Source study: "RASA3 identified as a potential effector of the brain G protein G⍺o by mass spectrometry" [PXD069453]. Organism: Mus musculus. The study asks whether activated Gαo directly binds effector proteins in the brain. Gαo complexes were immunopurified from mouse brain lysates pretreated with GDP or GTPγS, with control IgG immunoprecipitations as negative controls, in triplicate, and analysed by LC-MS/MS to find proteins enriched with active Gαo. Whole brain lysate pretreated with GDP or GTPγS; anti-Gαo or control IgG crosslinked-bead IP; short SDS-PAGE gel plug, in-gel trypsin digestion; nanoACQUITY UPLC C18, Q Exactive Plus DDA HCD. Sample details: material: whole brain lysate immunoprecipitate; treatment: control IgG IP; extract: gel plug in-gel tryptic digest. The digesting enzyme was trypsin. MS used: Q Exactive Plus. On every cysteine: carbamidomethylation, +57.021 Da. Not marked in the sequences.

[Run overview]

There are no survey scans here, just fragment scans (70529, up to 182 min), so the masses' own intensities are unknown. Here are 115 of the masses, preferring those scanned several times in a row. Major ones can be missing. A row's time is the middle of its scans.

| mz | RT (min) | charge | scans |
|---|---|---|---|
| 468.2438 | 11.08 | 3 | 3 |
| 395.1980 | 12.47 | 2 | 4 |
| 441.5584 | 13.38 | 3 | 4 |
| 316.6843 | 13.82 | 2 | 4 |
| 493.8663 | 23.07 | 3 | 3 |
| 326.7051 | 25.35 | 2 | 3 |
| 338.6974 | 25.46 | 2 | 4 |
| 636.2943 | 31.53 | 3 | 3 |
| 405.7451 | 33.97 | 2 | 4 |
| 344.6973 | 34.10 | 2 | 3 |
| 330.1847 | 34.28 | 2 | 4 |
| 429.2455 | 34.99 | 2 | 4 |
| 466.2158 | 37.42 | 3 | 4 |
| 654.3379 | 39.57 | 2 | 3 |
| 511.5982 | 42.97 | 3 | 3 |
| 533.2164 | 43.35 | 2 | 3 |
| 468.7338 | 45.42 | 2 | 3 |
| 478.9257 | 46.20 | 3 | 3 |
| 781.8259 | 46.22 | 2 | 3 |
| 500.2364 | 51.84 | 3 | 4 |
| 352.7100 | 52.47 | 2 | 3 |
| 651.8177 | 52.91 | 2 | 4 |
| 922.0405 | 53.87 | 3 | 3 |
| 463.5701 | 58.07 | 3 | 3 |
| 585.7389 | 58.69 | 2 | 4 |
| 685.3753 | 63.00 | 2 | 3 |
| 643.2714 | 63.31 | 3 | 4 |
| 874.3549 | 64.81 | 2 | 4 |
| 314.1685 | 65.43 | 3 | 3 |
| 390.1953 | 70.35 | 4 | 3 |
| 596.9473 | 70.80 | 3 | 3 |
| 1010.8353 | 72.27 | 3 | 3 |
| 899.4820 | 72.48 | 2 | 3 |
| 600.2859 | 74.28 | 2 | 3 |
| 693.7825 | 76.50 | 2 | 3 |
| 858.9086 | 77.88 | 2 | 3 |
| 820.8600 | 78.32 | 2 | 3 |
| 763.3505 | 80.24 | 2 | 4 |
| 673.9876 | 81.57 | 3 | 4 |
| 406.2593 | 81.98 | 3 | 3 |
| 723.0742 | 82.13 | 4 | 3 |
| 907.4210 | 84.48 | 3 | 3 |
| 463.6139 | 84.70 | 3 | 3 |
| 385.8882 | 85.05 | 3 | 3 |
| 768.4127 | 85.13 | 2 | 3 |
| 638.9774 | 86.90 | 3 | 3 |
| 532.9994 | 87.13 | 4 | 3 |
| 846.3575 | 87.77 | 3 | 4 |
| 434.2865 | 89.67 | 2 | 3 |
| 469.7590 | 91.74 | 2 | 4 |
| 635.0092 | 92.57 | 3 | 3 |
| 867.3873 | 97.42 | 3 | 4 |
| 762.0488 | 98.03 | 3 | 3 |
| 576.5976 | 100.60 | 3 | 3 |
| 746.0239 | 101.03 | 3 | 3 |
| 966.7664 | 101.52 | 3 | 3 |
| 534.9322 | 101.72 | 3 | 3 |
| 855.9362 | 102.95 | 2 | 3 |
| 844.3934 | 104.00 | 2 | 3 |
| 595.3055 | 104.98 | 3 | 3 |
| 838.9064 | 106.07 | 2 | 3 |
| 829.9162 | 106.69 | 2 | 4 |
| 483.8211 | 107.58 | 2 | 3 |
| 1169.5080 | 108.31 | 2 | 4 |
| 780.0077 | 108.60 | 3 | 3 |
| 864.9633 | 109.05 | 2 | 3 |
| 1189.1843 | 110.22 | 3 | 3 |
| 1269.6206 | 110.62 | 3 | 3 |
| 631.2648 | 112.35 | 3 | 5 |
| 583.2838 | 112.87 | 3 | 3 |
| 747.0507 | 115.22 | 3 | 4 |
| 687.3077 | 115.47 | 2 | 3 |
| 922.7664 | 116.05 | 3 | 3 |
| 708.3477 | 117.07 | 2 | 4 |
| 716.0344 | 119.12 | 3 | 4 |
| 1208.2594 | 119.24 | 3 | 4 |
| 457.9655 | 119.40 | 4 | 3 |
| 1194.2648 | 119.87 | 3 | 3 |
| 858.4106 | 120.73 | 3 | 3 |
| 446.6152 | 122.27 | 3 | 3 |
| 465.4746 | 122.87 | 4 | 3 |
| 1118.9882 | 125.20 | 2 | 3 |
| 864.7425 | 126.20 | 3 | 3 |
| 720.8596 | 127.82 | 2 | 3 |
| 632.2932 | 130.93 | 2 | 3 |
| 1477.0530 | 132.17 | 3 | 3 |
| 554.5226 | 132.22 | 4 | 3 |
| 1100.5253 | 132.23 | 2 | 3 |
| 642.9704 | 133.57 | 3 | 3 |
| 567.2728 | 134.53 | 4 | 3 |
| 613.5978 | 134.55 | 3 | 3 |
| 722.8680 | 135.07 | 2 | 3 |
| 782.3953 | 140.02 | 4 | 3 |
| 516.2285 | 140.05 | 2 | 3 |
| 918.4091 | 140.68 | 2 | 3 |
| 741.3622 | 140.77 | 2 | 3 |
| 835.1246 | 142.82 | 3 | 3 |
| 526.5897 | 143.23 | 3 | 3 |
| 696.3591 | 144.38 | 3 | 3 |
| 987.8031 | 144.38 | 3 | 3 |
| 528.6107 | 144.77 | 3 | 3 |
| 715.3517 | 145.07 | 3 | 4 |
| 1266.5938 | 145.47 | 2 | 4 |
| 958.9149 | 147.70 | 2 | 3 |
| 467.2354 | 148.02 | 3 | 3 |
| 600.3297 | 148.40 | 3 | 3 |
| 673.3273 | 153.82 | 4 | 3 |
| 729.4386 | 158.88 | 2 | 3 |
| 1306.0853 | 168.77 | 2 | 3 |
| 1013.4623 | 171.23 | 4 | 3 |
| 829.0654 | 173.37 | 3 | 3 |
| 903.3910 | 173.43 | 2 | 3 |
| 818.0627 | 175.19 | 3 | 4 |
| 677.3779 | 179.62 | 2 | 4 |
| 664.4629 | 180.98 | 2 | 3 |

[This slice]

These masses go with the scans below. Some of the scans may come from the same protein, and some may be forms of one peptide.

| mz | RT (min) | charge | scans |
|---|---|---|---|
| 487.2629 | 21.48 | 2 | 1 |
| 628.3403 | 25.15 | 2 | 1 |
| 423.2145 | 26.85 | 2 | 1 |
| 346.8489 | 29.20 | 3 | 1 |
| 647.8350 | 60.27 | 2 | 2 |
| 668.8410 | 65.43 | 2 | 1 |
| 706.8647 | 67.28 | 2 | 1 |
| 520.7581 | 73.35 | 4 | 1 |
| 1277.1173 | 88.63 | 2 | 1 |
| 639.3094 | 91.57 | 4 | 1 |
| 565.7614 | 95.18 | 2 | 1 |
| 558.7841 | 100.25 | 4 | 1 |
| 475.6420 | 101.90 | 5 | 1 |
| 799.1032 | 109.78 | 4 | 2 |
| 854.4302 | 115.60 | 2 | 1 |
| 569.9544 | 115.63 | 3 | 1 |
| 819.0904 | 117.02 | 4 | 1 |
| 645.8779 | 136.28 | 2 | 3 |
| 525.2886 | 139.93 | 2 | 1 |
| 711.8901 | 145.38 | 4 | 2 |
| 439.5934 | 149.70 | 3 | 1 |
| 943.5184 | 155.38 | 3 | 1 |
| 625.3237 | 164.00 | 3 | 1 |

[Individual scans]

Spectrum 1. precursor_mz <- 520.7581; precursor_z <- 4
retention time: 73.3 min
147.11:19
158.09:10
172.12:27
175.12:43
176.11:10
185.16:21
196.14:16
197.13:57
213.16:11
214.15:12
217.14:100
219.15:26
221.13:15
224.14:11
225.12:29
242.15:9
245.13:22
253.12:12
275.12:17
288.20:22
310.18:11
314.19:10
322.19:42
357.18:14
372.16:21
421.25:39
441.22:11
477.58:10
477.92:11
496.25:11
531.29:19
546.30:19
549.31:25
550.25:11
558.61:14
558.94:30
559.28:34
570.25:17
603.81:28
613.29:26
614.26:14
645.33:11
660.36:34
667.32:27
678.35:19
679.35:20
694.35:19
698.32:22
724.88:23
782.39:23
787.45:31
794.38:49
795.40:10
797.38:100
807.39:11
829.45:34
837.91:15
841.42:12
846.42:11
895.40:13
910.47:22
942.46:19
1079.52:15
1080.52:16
Peak labels: y1 175.12, y2 322.19, y3 421.25, y4 549.31, y5 678.35, y6 807.39, y8^2 546.30, y9^2 603.81, y10^2 660.36, y11^2 724.88, y12^2 782.39, y13^2 846.42, b2 242.15, y1-17 158.09, y13-17^2 837.91, b2-18 224.14, b2-17 225.12, b3-17 372.16, b5-18 614.26, a2 214.15, internal EQV 357.18
Matches:
#1 QLM(+15.99)QDELDRKEEQVFR: 99%
From: Unconventional myosin-Va (Myo5a, Q99104)

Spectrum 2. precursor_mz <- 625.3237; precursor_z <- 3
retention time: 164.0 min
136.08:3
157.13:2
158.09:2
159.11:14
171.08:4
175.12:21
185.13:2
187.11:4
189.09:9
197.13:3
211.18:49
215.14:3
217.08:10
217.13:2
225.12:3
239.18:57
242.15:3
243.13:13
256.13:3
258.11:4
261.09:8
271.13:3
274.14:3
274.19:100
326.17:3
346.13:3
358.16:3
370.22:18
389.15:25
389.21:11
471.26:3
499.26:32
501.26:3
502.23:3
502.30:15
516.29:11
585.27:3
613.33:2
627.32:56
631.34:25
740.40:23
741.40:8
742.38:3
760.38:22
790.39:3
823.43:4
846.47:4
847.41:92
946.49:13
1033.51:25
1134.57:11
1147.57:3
Peak labels: y1 175.12, y2 274.19, y3 389.21, y4 502.30, y5 631.34, y6 760.38, y7 847.41, y8 946.49, y9 1033.51, y10 1134.57, b2 239.18, b3 370.22, b4 499.26, b5 627.32, b6 740.40, y1-17 158.09, y5-18 613.33, b7-18 823.43, a2 211.18, a4 471.26, internal SV-28 159.11, internal TS-18 171.08, internal SV 187.11, internal TS 189.09, internal LT-18 197.13, internal LT 215.14, internal SE 217.08, internal EL-18 225.12, internal QL 242.15, internal EL 243.13, internal SVS-18 256.13, internal EQ 258.11, internal ME 261.09, internal SVS 274.14, internal SEE 346.13, internal ELD 358.16, internal MEQ 389.15, internal LMEQ 502.23
Matches:
#1 (+26.02)-VLMEQLTSVSEELDVR: 90%
From: Unconventional myosin-Va (Myo5a, Q99104)

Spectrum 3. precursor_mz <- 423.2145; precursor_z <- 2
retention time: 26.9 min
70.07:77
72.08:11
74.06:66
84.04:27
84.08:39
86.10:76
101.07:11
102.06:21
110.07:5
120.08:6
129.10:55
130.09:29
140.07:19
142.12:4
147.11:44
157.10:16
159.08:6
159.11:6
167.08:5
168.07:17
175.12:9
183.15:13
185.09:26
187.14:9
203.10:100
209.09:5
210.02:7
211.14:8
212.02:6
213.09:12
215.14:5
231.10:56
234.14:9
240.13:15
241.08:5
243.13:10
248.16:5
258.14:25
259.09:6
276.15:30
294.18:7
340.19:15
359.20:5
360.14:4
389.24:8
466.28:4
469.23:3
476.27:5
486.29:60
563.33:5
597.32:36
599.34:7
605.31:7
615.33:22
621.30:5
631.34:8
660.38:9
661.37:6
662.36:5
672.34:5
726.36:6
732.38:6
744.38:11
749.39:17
Peak labels: y1 147.11, y2 276.15, y3 389.24, y4 486.29, y5 615.33, y6 744.38, b2 231.10, b3 360.14, y1-18 129.10, y1-17 130.09, y2-18 258.14, y5-18 597.32, y6-18 726.36, b2-18 213.09, a1 74.06, a2 203.10, internal PI-28 183.15, internal PI 211.14, internal IE-28 215.14, internal EE-18 241.08, internal IE 243.13, internal EE 259.09, internal EPI 340.19, internal EEPI 469.23, immonium P 70.07, immonium E-18 84.04, immonium K-17 84.08, immonium L/I 86.10, immonium E 102.06
Matches:
#1 TEEPIEK: 99%
From: Unconventional myosin-Va (Myo5a, Q99104)

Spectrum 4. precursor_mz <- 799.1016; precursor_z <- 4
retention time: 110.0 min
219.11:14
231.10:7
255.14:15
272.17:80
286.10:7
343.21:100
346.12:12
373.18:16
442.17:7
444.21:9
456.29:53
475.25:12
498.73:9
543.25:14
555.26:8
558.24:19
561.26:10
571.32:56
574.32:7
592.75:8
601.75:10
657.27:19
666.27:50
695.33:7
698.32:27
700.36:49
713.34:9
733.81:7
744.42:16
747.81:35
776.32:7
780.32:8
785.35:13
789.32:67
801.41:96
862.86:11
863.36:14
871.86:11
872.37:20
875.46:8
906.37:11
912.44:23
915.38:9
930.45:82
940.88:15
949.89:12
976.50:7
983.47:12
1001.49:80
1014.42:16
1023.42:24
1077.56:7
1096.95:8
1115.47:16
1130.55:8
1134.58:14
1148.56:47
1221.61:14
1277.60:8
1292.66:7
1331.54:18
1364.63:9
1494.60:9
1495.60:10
Peak labels: y2 272.17, y3 343.21, y4 456.29, y5 571.32, y6 700.36, y7 801.41, y8 930.45, y9 1001.49, y10 1148.56, y11 1277.60, y12 1364.63, b3 373.18, b5 561.26, b6 698.32, b7 785.35, b10 1115.47, b10^2 558.24, b11^2 601.75, b12 1331.54, b12^2 666.27, b13 1494.60, b13^2 747.81, b15^2 871.86, b16^2 915.38, b18^2 1023.42, b19^2 1096.95, y2-17 255.14, y8-18 912.44, y9-18 983.47, y10-18 1130.55, b5-18 543.25, b11-18^2 592.75, b12-18^2 657.27, b14-18^2 789.32, b15-18^2 862.86, b15-17^2 863.36, b16-18^2 906.37, b17-18^2 949.89, b18-18^2 1014.42, internal FA 219.11, internal ET 231.10, internal ESE 346.12, b15^2 isotope 872.37, b13 isotope 1495.60
Matches:
#1 RTDSTHSSNESEYTFSSEFAETEDIAPR: 99%
From: Unconventional myosin-Va (Myo5a, Q99104)

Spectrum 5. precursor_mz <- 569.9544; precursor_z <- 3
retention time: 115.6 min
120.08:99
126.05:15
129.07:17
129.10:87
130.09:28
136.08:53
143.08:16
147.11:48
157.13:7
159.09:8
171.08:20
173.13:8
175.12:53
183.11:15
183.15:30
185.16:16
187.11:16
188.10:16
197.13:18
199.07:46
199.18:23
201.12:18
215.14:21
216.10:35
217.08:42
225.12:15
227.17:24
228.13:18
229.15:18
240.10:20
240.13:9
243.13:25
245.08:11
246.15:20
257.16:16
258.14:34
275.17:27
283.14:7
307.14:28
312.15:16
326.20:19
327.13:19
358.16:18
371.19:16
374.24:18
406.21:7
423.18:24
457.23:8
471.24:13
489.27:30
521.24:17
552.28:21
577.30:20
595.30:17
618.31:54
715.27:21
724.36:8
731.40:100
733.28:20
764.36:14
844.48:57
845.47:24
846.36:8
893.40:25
Peak labels: y1 147.11, y2 275.17, y3 374.24, y4 489.27, y5 618.31, y6 731.40, y7 844.48, b2 216.10, y1-18 129.10, y1-17 130.09, y2-18 257.16, y2-17 258.14, b2-17 199.07, b7-18 733.28, b8-18 846.36, a2 188.10, internal LED 358.16, internal LEDV 457.23, internal LLED 471.24
Matches:
#1 NTMTDSTILLEDVQK: 99%
From: Unconventional myosin-Va (Myo5a, Q99104)

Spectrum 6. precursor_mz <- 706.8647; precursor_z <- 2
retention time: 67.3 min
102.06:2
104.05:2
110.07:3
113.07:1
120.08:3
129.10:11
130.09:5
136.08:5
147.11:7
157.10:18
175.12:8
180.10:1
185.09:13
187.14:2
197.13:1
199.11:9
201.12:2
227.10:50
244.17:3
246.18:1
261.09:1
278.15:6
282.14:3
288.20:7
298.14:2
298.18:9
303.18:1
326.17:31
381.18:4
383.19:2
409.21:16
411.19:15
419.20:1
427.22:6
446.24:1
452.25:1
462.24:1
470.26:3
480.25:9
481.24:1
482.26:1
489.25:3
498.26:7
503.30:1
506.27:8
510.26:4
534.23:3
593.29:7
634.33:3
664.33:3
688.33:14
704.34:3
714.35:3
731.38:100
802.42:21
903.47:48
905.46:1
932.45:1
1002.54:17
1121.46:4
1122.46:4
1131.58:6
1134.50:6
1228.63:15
Peak labels: y1 175.12, y4 506.27, y6 634.33, y7 731.38, y8 802.42, y9 903.47, y10 1002.54, y11 1131.58, y12 1228.63, b2 185.09, b3 282.14, b4 411.19, b5 510.26, y4-17 489.25, y7-17 714.35, b6-18 593.29, b7-18 664.33, a2 157.10, a4 383.19, a5 482.26, internal PE-28 199.11, internal VT 201.12, internal PE 227.10, internal PEV 326.17, internal PEVT 427.22, internal PEVTA 498.26, immonium E 102.06, immonium Y 136.08
Matches:
#1 (+26.02)-SAPEVTAPGAPAYR: 85%
From: Unconventional myosin-Va (Myo5a, Q99104)

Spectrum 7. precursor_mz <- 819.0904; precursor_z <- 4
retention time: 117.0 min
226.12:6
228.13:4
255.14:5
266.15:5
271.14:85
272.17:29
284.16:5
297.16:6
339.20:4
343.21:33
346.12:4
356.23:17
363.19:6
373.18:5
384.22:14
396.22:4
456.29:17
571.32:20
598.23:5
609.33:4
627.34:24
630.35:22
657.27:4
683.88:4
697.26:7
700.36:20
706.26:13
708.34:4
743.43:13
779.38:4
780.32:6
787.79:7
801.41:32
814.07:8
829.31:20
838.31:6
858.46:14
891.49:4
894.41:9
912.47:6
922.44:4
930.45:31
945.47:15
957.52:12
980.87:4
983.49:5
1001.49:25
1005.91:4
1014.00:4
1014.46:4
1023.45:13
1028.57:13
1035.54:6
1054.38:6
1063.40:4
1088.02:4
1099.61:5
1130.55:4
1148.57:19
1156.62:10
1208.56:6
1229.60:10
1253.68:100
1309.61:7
Peak labels: y2 272.17, y3 343.21, y4 456.29, y5 571.32, y6 700.36, y7 801.41, y8 930.45, y9 1001.49, y10 1148.57, b3 373.18, b10^2 598.23, b12^2 706.26, b13^2 787.79, b14^2 838.31, b18^2 1063.40, y2-17 255.14, y10-18 1130.55, b12-98^2 657.27, b12-18^2 697.26, b14-18^2 829.31, internal ESE 346.12
Matches:
#1 RTDS(+79.97)THSSNESEYTFSSEFAETEDIAPR: 30%
#2 RTDSTHSS(+79.97)NESEYTFSSEFAETEDIAPR: 25%
#3 RTDSTHS(+79.97)SNESEYTFSSEFAETEDIAPR: 25%
#4 RTDST(+79.97)HSSNESEYTFSSEFAETEDIAPR: 5%
From: Unconventional myosin-Va (Myo5a, Q99104)

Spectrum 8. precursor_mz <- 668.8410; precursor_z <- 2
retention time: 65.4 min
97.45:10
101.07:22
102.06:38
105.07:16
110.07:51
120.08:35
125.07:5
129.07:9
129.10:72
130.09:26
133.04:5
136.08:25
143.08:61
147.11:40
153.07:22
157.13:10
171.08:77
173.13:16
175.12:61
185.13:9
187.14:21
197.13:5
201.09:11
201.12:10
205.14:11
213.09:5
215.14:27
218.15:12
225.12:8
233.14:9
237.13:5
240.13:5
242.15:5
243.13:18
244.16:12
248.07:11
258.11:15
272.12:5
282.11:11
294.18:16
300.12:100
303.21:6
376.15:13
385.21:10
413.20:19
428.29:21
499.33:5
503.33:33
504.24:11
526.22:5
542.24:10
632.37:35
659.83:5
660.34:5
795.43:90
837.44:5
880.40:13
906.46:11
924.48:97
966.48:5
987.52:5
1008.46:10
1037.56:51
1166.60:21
Peak labels: y1 175.12, y2 303.21, y4 503.33, y5 632.37, y6 795.43, y7 924.48, y8 1037.56, y9 1166.60, b2 171.08, b3 300.12, b4 413.20, b5 542.24, y7-18 906.46, b2-18 153.07, b3-18 282.11, a2 143.08, a3 272.12, a4 385.21, precursor-18^2 659.83, internal SL-28 173.13, internal AE 201.09, internal SL 201.12, internal EL-28 215.14, internal EL-18 225.12, internal EL 243.13, immonium E 102.06, immonium Y 136.08, precursor-18^2 isotope 660.34
Matches:
#1 (+42.01)-GAELEYESLKR: 80%
From: Unconventional myosin-Va (Myo5a, Q99104), if the peptide is right

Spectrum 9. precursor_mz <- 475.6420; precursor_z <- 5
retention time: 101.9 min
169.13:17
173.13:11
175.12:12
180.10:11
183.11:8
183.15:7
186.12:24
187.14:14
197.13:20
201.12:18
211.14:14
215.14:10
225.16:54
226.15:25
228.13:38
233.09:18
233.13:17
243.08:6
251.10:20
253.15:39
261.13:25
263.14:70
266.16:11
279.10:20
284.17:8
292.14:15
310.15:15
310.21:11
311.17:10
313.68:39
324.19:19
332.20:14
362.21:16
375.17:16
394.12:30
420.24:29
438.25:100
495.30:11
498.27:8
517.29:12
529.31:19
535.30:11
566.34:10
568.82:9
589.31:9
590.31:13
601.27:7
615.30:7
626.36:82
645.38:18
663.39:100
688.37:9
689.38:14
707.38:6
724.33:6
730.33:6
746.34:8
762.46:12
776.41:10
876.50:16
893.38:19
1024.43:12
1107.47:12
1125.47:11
Peak labels: y2 284.17, y4 438.25, y5 566.34, y6 663.39, y6^2 332.20, y7 762.46, y8 876.50, y9^2 495.30, y10^2 568.82, b2 279.10, b3 394.12, b7 893.38, b8 1024.43, b9 1125.47, y2-18 266.16, y4-18 420.24, b6-18 746.34, b9-18 1107.47, a2 251.10, internal PGH 292.14, internal NVP 311.17, internal M(+15.99)LN 375.17, internal PKPGH 517.29
Matches:
#1 YDDLKEEMTLM(+15.99)LNVPKPGHK: 99%
From: Unconventional myosin-Va (Myo5a, Q99104)

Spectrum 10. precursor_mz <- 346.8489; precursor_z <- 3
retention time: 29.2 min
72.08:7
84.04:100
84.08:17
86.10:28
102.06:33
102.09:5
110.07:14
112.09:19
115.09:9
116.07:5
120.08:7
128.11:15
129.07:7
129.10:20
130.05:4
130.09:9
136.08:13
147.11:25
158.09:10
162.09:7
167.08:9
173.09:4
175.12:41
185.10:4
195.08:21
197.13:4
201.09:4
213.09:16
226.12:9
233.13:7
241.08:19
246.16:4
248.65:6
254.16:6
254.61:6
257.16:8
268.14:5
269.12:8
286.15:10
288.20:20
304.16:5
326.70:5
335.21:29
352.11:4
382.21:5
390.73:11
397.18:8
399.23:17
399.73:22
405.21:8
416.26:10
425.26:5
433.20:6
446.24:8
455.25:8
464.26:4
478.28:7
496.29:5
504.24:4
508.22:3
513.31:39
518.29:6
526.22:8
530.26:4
Peak labels: y1 175.12, y2 288.20, y3 416.26, y4 513.31, y4^2 257.16, y5^2 335.21, y6^2 390.73, y7^2 455.25, b4 526.22, y1-17 158.09, y3-17 399.23, y4-17 496.29, y4-17^2 248.65, y5-17^2 326.70, y6-17^2 382.21, y7-18^2 446.24, b2-18 241.08, b3-18 352.11, b4-18 508.22, b4-18^2 254.61, a1 102.06, internal PQ 226.12, internal RP 254.16, internal E(-18.01)R 268.14, internal EE(-18.01)R 397.18, immonium E-18 84.04, immonium L/I 86.10, immonium R-17 112.09
Matches:
#1 EEE(-18.01)RPQIR: 35%
#2 EE(-18.01)ERPQIR: 35%
#3 E(-18.01)EERPQIR: 20%
From: Unconventional myosin-Va (Myo5a, Q99104)

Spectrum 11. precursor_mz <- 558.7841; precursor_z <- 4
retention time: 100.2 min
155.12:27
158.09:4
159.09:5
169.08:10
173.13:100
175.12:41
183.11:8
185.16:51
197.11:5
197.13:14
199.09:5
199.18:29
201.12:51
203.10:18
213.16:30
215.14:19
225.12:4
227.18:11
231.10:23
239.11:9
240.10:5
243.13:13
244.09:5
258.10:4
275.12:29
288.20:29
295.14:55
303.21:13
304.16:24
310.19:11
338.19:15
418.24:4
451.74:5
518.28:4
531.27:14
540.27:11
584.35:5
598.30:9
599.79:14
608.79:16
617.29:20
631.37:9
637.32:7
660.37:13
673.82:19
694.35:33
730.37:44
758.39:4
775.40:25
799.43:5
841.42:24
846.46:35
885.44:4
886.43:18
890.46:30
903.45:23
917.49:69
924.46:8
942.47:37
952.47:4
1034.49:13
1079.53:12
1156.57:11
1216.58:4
Peak labels: y2 303.21, y3 418.24, y5 660.37, y6 775.40, y7 903.45, y8 1034.49, b2 201.12, y7-18 885.44, y7-17 886.43, b2-18 183.11, a2 173.13
Matches:
#1 VTELEQEKQLMQDELDRK: 90%
From: Unconventional myosin-Va (Myo5a, Q99104)

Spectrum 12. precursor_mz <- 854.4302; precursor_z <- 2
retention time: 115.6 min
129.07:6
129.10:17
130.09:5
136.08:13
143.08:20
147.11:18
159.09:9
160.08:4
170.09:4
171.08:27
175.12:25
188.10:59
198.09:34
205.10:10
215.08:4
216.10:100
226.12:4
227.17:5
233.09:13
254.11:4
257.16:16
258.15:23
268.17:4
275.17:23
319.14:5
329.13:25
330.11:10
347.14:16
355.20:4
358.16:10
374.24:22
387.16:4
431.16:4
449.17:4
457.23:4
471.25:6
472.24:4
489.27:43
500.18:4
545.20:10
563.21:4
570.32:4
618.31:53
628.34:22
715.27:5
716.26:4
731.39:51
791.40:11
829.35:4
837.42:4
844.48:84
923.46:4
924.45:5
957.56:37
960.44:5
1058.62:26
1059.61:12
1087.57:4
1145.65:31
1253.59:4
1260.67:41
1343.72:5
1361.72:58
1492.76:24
The same neutral mass as scan 5, in a different charge state and at about the same time. The peaks in common include scan 5's b2, y1, y2, y3, y4, y5, y6 and y7.
Peak labels: y1 147.11, y2 275.17, y3 374.24, y4 489.27, y5 618.31, y6 731.39, y7 844.48, y8 957.56, y9 1058.62, y10 1145.65, y11 1260.67, y12 1361.72, y13 1492.76, b2 216.10, b3 347.14, b5 563.21, y1-18 129.10, y1-17 130.09, y2-18 257.16, y2-17 258.15, y4-17 472.24, y12-18 1343.72, b2-18 198.09, b3-18 329.13, b3-17 330.11, b4-17 431.16, b5-18 545.20, b9-17 960.44, a2 188.10, a3 319.14, internal TM-28 205.10, internal TM-18 215.08, internal IL 227.17, internal TM 233.09, internal LED 358.16, internal TMTD 449.17, internal LEDV 457.23, internal LLED 471.25
Matches:
#1 NTMTDSTILLEDVQK: 99%
From: Unconventional myosin-Va (Myo5a, Q99104)

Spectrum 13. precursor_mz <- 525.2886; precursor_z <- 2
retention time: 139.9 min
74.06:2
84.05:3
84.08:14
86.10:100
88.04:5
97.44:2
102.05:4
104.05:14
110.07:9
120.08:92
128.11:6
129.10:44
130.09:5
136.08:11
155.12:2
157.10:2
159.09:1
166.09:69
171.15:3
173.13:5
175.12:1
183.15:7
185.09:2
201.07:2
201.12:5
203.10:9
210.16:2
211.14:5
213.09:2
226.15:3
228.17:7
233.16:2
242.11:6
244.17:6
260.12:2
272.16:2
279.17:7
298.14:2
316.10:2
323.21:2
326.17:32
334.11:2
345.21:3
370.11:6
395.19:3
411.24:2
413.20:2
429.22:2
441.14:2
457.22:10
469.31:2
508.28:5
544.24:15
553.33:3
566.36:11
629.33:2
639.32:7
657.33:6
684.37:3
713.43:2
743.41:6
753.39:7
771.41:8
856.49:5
Peak labels: y1 166.09, y2 279.17, b2 228.17, b5 553.33, b6 684.37, b7 771.41, b2-18 210.16, b2-17 211.14, b7-18 753.39, a7 743.41, internal SL-28 173.13, internal SL 201.12, internal DMS-18 316.10, internal PLD 326.17, internal DMS 334.11, internal PLDMS 544.24, internal PLDMSL 657.33, immonium K-17 84.08, immonium L/I 86.10, immonium D 88.04, immonium M 104.05, immonium F 120.08
Matches:
#1 KVPLDMSLF: 98%
From: Unconventional myosin-Va (Myo5a, Q99104)

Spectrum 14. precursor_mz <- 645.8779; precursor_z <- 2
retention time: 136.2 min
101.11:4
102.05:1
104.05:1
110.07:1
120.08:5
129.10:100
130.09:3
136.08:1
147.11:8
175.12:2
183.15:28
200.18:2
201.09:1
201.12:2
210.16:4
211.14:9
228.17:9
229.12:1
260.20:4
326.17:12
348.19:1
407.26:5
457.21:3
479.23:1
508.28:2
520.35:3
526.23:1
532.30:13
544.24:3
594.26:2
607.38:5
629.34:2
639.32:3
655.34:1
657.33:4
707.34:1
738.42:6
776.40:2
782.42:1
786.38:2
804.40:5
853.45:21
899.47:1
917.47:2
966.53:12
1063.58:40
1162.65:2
Relative to scan 13, the neutral mass is about 241.18 Da heavier. Shared peaks include scan 13's b2. Moved by the same mass: scan 13's y1 to 407.26 (y3 here), y2 to 520.35 (y4 here).
Peak labels: y1 147.11, y2 260.20, y3 407.26, y4 520.35, y5 607.38, y6 738.42, y7 853.45, y8 966.53, y9 1063.58, y9^2 532.30, y10 1162.65, b2 228.17, y1-18 129.10, y1-17 130.09, b2-18 210.16, b2-17 211.14, a1 101.11, a2 200.18, internal SL 201.12, internal LD 229.12, internal PLD 326.17, internal SLF 348.19, internal PLDM 457.21, internal MSLF 479.23, internal PLDMS 544.24, internal PLDMSL 657.33, immonium M 104.05, immonium F 120.08
Matches:
#1 KVPLDMSLFLK: 99%
From: Unconventional myosin-Va (Myo5a, Q99104)

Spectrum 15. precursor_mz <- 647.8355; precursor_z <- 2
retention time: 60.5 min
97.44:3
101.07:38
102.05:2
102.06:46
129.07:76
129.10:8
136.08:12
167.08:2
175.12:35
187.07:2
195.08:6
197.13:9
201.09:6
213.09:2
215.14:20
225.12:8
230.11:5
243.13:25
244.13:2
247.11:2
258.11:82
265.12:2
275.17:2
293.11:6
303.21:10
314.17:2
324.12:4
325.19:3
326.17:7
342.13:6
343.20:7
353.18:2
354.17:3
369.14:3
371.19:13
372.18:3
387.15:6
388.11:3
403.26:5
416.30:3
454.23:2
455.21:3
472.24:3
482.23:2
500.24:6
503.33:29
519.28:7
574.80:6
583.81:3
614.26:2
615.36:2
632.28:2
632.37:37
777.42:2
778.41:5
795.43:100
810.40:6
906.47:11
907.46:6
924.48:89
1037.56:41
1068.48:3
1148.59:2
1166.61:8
Peak labels: y1 175.12, y2 303.21, y3 416.30, y4 503.33, y5 632.37, y6 795.43, y7 924.48, y8 1037.56, y8^2 519.28, y9 1166.61, y9^2 583.81, b2 129.07, b3 258.11, b4 371.19, b5 500.24, y6-18 777.42, y6-17 778.41, y7-18 906.47, y7-17^2 454.23, y9-18 1148.59, y9-18^2 574.80, b4-18 353.18, b5-18 482.23, a2 101.07, a3 230.11, a4 343.20, a5 472.24, internal AE 201.09, internal EL-28 215.14, internal EL-18 225.12, internal EL 243.13, internal EY-28 265.12, internal EY 293.11, internal AEL 314.17, immonium E 102.06, immonium Y 136.08
Matches:
#1 GAELEYESLKR: 99%
From: Unconventional myosin-Va (Myo5a, Q99104)

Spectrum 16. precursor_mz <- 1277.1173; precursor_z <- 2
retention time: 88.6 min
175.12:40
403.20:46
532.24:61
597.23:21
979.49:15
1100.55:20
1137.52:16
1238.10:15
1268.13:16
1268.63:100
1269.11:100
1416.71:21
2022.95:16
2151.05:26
Peak labels: y1 175.12, y3 403.20, y4 532.24, y12 1416.71, y19^2 1100.55, b5 597.23, b10 1137.52, b19 2151.05, precursor-18^2 1268.13
Matches:
#1 SHENEAEALRGEIQSLKEENNR: 90%
From: Unconventional myosin-Va (Myo5a, Q99104)

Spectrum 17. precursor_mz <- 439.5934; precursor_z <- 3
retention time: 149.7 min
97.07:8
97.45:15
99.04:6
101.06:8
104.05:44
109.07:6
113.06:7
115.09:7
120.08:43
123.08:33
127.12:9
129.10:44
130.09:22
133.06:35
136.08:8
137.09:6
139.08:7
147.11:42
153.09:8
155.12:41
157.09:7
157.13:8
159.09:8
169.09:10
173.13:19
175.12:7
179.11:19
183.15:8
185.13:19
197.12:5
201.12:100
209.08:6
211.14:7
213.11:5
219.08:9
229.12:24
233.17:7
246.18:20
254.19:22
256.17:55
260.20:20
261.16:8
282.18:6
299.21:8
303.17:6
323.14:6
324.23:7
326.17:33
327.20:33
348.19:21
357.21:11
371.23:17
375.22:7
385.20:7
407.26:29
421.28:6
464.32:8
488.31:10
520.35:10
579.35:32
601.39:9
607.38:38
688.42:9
Compared with scan 14, this peptide measures about 26.02 Da heavier. The peaks in common include scan 14's y1, y2, y3, y4 and y5. Moved by the same mass: that scan's b2 to 254.19.
Peak labels: y1 147.11, y2 260.20, y3 407.26, y4 520.35, y5 607.38, b1 155.12, b2 254.19, b4 464.32, b5 579.35, y1-18 129.10, y1-17 130.09, a1 127.12, internal PLD 326.17, internal SLF 348.19, immonium M 104.05, immonium F 120.08
Matches:
#1 (+26.02)-KVPLDMSLFLK: 90%
From: Unconventional myosin-Va (Myo5a, Q99104)

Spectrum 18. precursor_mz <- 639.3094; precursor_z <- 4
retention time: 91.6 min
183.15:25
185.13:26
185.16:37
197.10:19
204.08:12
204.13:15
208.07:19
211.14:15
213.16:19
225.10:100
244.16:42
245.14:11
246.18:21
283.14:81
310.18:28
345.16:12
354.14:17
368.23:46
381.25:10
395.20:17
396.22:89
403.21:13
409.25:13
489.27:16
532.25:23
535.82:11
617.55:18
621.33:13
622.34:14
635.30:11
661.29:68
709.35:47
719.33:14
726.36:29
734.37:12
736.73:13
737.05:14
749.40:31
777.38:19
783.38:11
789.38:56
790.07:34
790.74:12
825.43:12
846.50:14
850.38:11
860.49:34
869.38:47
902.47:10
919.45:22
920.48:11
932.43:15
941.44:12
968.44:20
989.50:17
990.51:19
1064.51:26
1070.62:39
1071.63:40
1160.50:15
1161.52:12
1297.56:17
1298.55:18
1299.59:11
Peak labels: y3 403.21, y4 532.25, y5 661.29, y6 789.38, y6^2 395.20, y7 902.47, y8 989.50, y19^3 734.37, y20^3 777.38, y21^4 617.55, b2 225.10, b3 354.14, b13^2 719.33, a2 197.10, y8 isotope 990.51
Matches:
#1 SHEN(+0.98)EAEALRGEIQSLKEENNR: 55%
#2 SHENEAEALRGEIQ(+0.98)SLKEENNR: 10%
From: Unconventional myosin-Va (Myo5a, Q99104), if the peptide is right

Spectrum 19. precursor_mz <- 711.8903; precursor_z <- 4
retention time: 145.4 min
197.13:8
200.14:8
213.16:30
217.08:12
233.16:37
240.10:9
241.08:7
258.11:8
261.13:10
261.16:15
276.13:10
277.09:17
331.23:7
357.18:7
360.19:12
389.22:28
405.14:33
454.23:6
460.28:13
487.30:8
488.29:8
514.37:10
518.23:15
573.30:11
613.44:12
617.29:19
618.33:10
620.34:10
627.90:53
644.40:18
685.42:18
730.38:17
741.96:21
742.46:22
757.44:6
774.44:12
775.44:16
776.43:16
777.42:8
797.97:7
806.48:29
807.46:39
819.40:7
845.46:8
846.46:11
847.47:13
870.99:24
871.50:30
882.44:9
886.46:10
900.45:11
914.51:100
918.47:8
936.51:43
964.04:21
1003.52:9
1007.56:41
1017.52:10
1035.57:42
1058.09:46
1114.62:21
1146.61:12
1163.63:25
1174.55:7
Peak labels: y4 514.37, y5 613.44, y10^2 627.90, y11^2 685.42, y12^2 741.96, y13^2 806.48, y14^2 870.99, y15^2 914.51, y16^2 964.04, y17^2 1007.56, y18^2 1058.09, y19^2 1114.62, b2 213.16, b3 360.19, b5 617.29, b6 730.38, b9 1017.52, y13-17^2 797.97, b8-18 900.45, internal SE 217.08, internal EQ-18 240.10, internal EQ 258.11, internal LM(+15.99) 261.13, internal M(+15.99)E 277.09, internal M(+15.99)EQ 405.14, internal LM(+15.99)EQ 518.23, y12^2 isotope 742.46, y14^2 isotope 871.50
Matches:
#1 VLM(+15.99)EQLTSVSEELDVRKEEVLILR: 99%
From: Unconventional myosin-Va (Myo5a, Q99104)

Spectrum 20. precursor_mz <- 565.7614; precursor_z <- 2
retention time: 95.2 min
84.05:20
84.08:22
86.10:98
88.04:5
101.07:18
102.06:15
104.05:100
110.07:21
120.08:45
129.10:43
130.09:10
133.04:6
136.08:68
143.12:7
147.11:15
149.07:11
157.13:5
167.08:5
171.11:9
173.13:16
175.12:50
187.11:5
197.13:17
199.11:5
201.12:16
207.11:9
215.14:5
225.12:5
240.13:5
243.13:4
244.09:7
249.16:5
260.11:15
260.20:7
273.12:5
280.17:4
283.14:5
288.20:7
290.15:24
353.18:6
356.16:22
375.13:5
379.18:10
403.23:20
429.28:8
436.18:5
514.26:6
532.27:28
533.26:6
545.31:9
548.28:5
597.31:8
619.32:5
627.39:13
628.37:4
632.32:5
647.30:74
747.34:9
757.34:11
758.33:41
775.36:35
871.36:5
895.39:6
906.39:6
Peak labels: y1 175.12, y2 290.15, y3 403.23, y4 532.27, y5 647.30, y6 775.36, y7 906.39, b2 225.12, b3 356.16, y2-17 273.12, y4-18 514.26, y6-18 757.34, y6-17 758.33, y6-18^2 379.18, b2-18 207.11, a1 84.05, a2 197.13, internal EL-28 215.14, internal EL 243.13, internal QD 244.09, internal MQ 260.11, internal MQD 375.13, immonium L/I 86.10, immonium D 88.04, immonium Q 101.07, immonium E 102.06, immonium M 104.05
Matches:
#1 (-17.03)-QLMQDELDR: 99%
From: Unconventional myosin-Va (Myo5a, Q99104)

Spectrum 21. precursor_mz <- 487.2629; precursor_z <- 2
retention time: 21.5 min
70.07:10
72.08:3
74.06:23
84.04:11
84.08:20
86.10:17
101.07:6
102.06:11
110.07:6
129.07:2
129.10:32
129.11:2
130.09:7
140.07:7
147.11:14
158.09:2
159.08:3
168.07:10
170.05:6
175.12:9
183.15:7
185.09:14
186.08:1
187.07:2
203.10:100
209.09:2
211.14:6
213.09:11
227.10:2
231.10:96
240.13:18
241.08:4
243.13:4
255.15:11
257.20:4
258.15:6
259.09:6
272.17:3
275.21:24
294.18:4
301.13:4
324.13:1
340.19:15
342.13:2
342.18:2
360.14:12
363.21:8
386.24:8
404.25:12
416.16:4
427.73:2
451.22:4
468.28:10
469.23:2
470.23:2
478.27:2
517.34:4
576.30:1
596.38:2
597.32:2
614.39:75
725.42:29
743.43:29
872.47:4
Relative to scan 3, this peptide measures about 128.10 Da heavier. Recurring here: that scan's b2, b3 and y1. Shifted by that mass: that scan's y2 to 404.25 (y3 here), y3 to 517.34 (y4 here), y4 to 614.39 (y5 here), y5 to 743.43 (y6 here), y6 to 872.47 (y7 here).
Peak labels: y1 147.11, y2 275.21, y3 404.25, y4 517.34, y5 614.39, y6 743.43, y7 872.47, b2 231.10, b3 360.14, y1-18 129.10, y1-17 130.09, y2-18 257.20, y3-18 386.24, y5-18 596.38, y6-18 725.42, y6-18^2 363.21, y7-18^2 427.73, b2-18 213.09, b3-18 342.13, a1 74.06, a2 203.10, internal PI-28 183.15, internal EP-18 209.09, internal PI 211.14, internal EP 227.10, internal EK-18 240.13, internal EE-18 241.08, internal IE 243.13, internal EK 258.15, internal EE 259.09, internal EPI 340.19, internal PIEK 468.28, internal EEPI 469.23, immonium P 70.07, immonium E-18 84.04, immonium K-17 84.08, immonium L/I 86.10, immonium E 102.06
Matches:
#1 TEEPIEKK: 99%
From: Unconventional myosin-Va (Myo5a, Q99104)

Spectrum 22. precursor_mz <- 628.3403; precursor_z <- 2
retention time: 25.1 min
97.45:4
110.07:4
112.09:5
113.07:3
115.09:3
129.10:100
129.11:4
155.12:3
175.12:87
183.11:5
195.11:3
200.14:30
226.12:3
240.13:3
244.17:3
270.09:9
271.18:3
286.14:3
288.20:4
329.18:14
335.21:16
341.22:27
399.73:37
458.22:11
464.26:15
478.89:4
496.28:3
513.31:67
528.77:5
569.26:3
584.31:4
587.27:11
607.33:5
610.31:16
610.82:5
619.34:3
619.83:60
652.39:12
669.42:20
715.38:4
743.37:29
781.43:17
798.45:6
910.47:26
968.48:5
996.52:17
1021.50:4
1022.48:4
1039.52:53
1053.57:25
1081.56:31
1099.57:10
Peak labels: y1 175.12, y2 288.20, y4 513.31, y5 669.42, y5^2 335.21, y6 798.45, y6^2 399.73, y7^2 464.26, y8^2 528.77, b2 200.14, b3 329.18, b4 458.22, b5 587.27, b6 743.37, b8 968.48, b9 1081.56, y2-17 271.18, y4-17 496.28, y5-17 652.39, y6-17 781.43, y7-17 910.47, y8-17 1039.52, y9-17^2 584.31, b2-17 183.11, b5-18 569.26, a9 1053.57, precursor-18^2 619.34, precursor-17^2 619.83, internal PQ 226.12, immonium R-17 112.09, immonium R 129.11
Matches:
#1 AKEEERPQIR: 99%
From: Unconventional myosin-Va (Myo5a, Q99104)

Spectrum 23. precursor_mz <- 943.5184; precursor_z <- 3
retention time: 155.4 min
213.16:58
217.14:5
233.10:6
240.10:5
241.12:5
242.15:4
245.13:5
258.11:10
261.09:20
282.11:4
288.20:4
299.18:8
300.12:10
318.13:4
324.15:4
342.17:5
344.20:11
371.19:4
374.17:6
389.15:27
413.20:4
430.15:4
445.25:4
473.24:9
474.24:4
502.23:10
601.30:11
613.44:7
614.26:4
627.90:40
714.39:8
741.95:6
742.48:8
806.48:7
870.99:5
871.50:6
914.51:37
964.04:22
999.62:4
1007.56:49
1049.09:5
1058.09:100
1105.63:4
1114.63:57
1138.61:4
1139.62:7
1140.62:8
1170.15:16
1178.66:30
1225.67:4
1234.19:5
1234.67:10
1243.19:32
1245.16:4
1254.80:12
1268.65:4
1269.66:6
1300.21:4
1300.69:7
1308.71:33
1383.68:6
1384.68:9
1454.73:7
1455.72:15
Against scan 19, the neutral mass is about 16.00 Da lighter. Shared peaks include scan 19's y12^2, y13^2, y14^2, y15^2, y16^2, y17^2, y18^2 and y19^2. Shifted by that mass: that scan's b3 to 344.20, b5 to 601.30, b6 to 714.39.
Peak labels: y2 288.20, y5 613.44, y6 742.48, y8 999.62, y10 1254.80, y10^2 627.90, y12^2 741.95, y13^2 806.48, y14^2 870.99, y15^2 914.51, y16^2 964.04, y17^2 1007.56, y18^2 1058.09, y19^2 1114.63, y20^2 1178.66, y21^2 1243.19, y22^2 1308.71, b2 213.16, b3 344.20, b4 473.24, b5 601.30, b6 714.39, y18-18^2 1049.09, y19-18^2 1105.63, y20-17^2 1170.15, y21-18^2 1234.19, y21-17^2 1234.67, a4 445.25, internal LM-28 217.14, internal ME-28 233.10, internal EQ-18 240.10, internal QL 242.15, internal LM 245.13, internal EQ 258.11, internal ME 261.09, internal EQL 371.19, internal LME 374.17, internal MEQ 389.15, internal LMEQ 502.23, y14^2 isotope 871.50
Matches:
#1 VLMEQLTSVSEELDVRKEEVLILR: 99%
From: Unconventional myosin-Va (Myo5a, Q99104)

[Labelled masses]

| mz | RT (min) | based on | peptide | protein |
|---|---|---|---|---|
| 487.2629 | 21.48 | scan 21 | TEEPIEKK | Myo5a |
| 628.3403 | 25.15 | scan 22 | AKEEERPQIR | Myo5a |
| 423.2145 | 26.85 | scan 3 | TEEPIEK | Myo5a |
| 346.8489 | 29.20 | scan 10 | EEE(-18.01)RPQIR (site uncertain) | Myo5a |
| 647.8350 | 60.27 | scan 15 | GAELEYESLKR | Myo5a |
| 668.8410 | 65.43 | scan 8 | (+42.01)-GAELEYESLKR (uncertain) | Myo5a, if the peptide is right |
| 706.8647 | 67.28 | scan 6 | (+26.02)-SAPEVTAPGAPAYR | Myo5a |
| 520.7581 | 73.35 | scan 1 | QLM(+15.99)QDELDRKEEQVFR | Myo5a |
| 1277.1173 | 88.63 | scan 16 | SHENEAEALRGEIQSLKEENNR | Myo5a |
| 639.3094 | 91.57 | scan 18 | SHEN(+0.98)EAEALRGEIQSLKEENNR (uncertain) | Myo5a, if the peptide is right |
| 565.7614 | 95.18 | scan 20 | (-17.03)-QLMQDELDR | Myo5a |
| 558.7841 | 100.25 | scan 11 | VTELEQEKQLMQDELDRK | Myo5a |
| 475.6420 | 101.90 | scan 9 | YDDLKEEMTLM(+15.99)LNVPKPGHK | Myo5a |
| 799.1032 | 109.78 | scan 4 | RTDSTHSSNESEYTFSSEFAETEDIAPR | Myo5a |
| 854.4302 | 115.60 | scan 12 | NTMTDSTILLEDVQK | Myo5a |
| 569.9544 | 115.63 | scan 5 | NTMTDSTILLEDVQK | Myo5a |
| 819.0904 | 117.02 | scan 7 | RTDS(+79.97)THSSNESEYTFSSEFAETEDIAPR (site uncertain) | Myo5a |
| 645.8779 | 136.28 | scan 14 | KVPLDMSLFLK | Myo5a |
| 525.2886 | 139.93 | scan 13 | KVPLDMSLF | Myo5a |
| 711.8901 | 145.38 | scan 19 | VLM(+15.99)EQLTSVSEELDVRKEEVLILR | Myo5a |
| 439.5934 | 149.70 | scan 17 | (+26.02)-KVPLDMSLFLK | Myo5a |
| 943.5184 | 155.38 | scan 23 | VLMEQLTSVSEELDVRKEEVLILR | Myo5a |
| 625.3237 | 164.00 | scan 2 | (+26.02)-VLMEQLTSVSEELDVR | Myo5a |

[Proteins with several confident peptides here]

- Scans 1, 2, 3, 4, 5, 6, 7, 9, 10, 11, 12, 13, 14, 15, 16, 17, 19, 20, 21, 22 and 23: 17 peptides of Unconventional myosin-Va (Myo5a, Q99104). These scans cover residues 1092-1157, 1162-1185, 1188-1208, 1233-1270, 1287-1301 and 1332-1353 of its 1853 residues. Scans 8 and 18 may belong here too.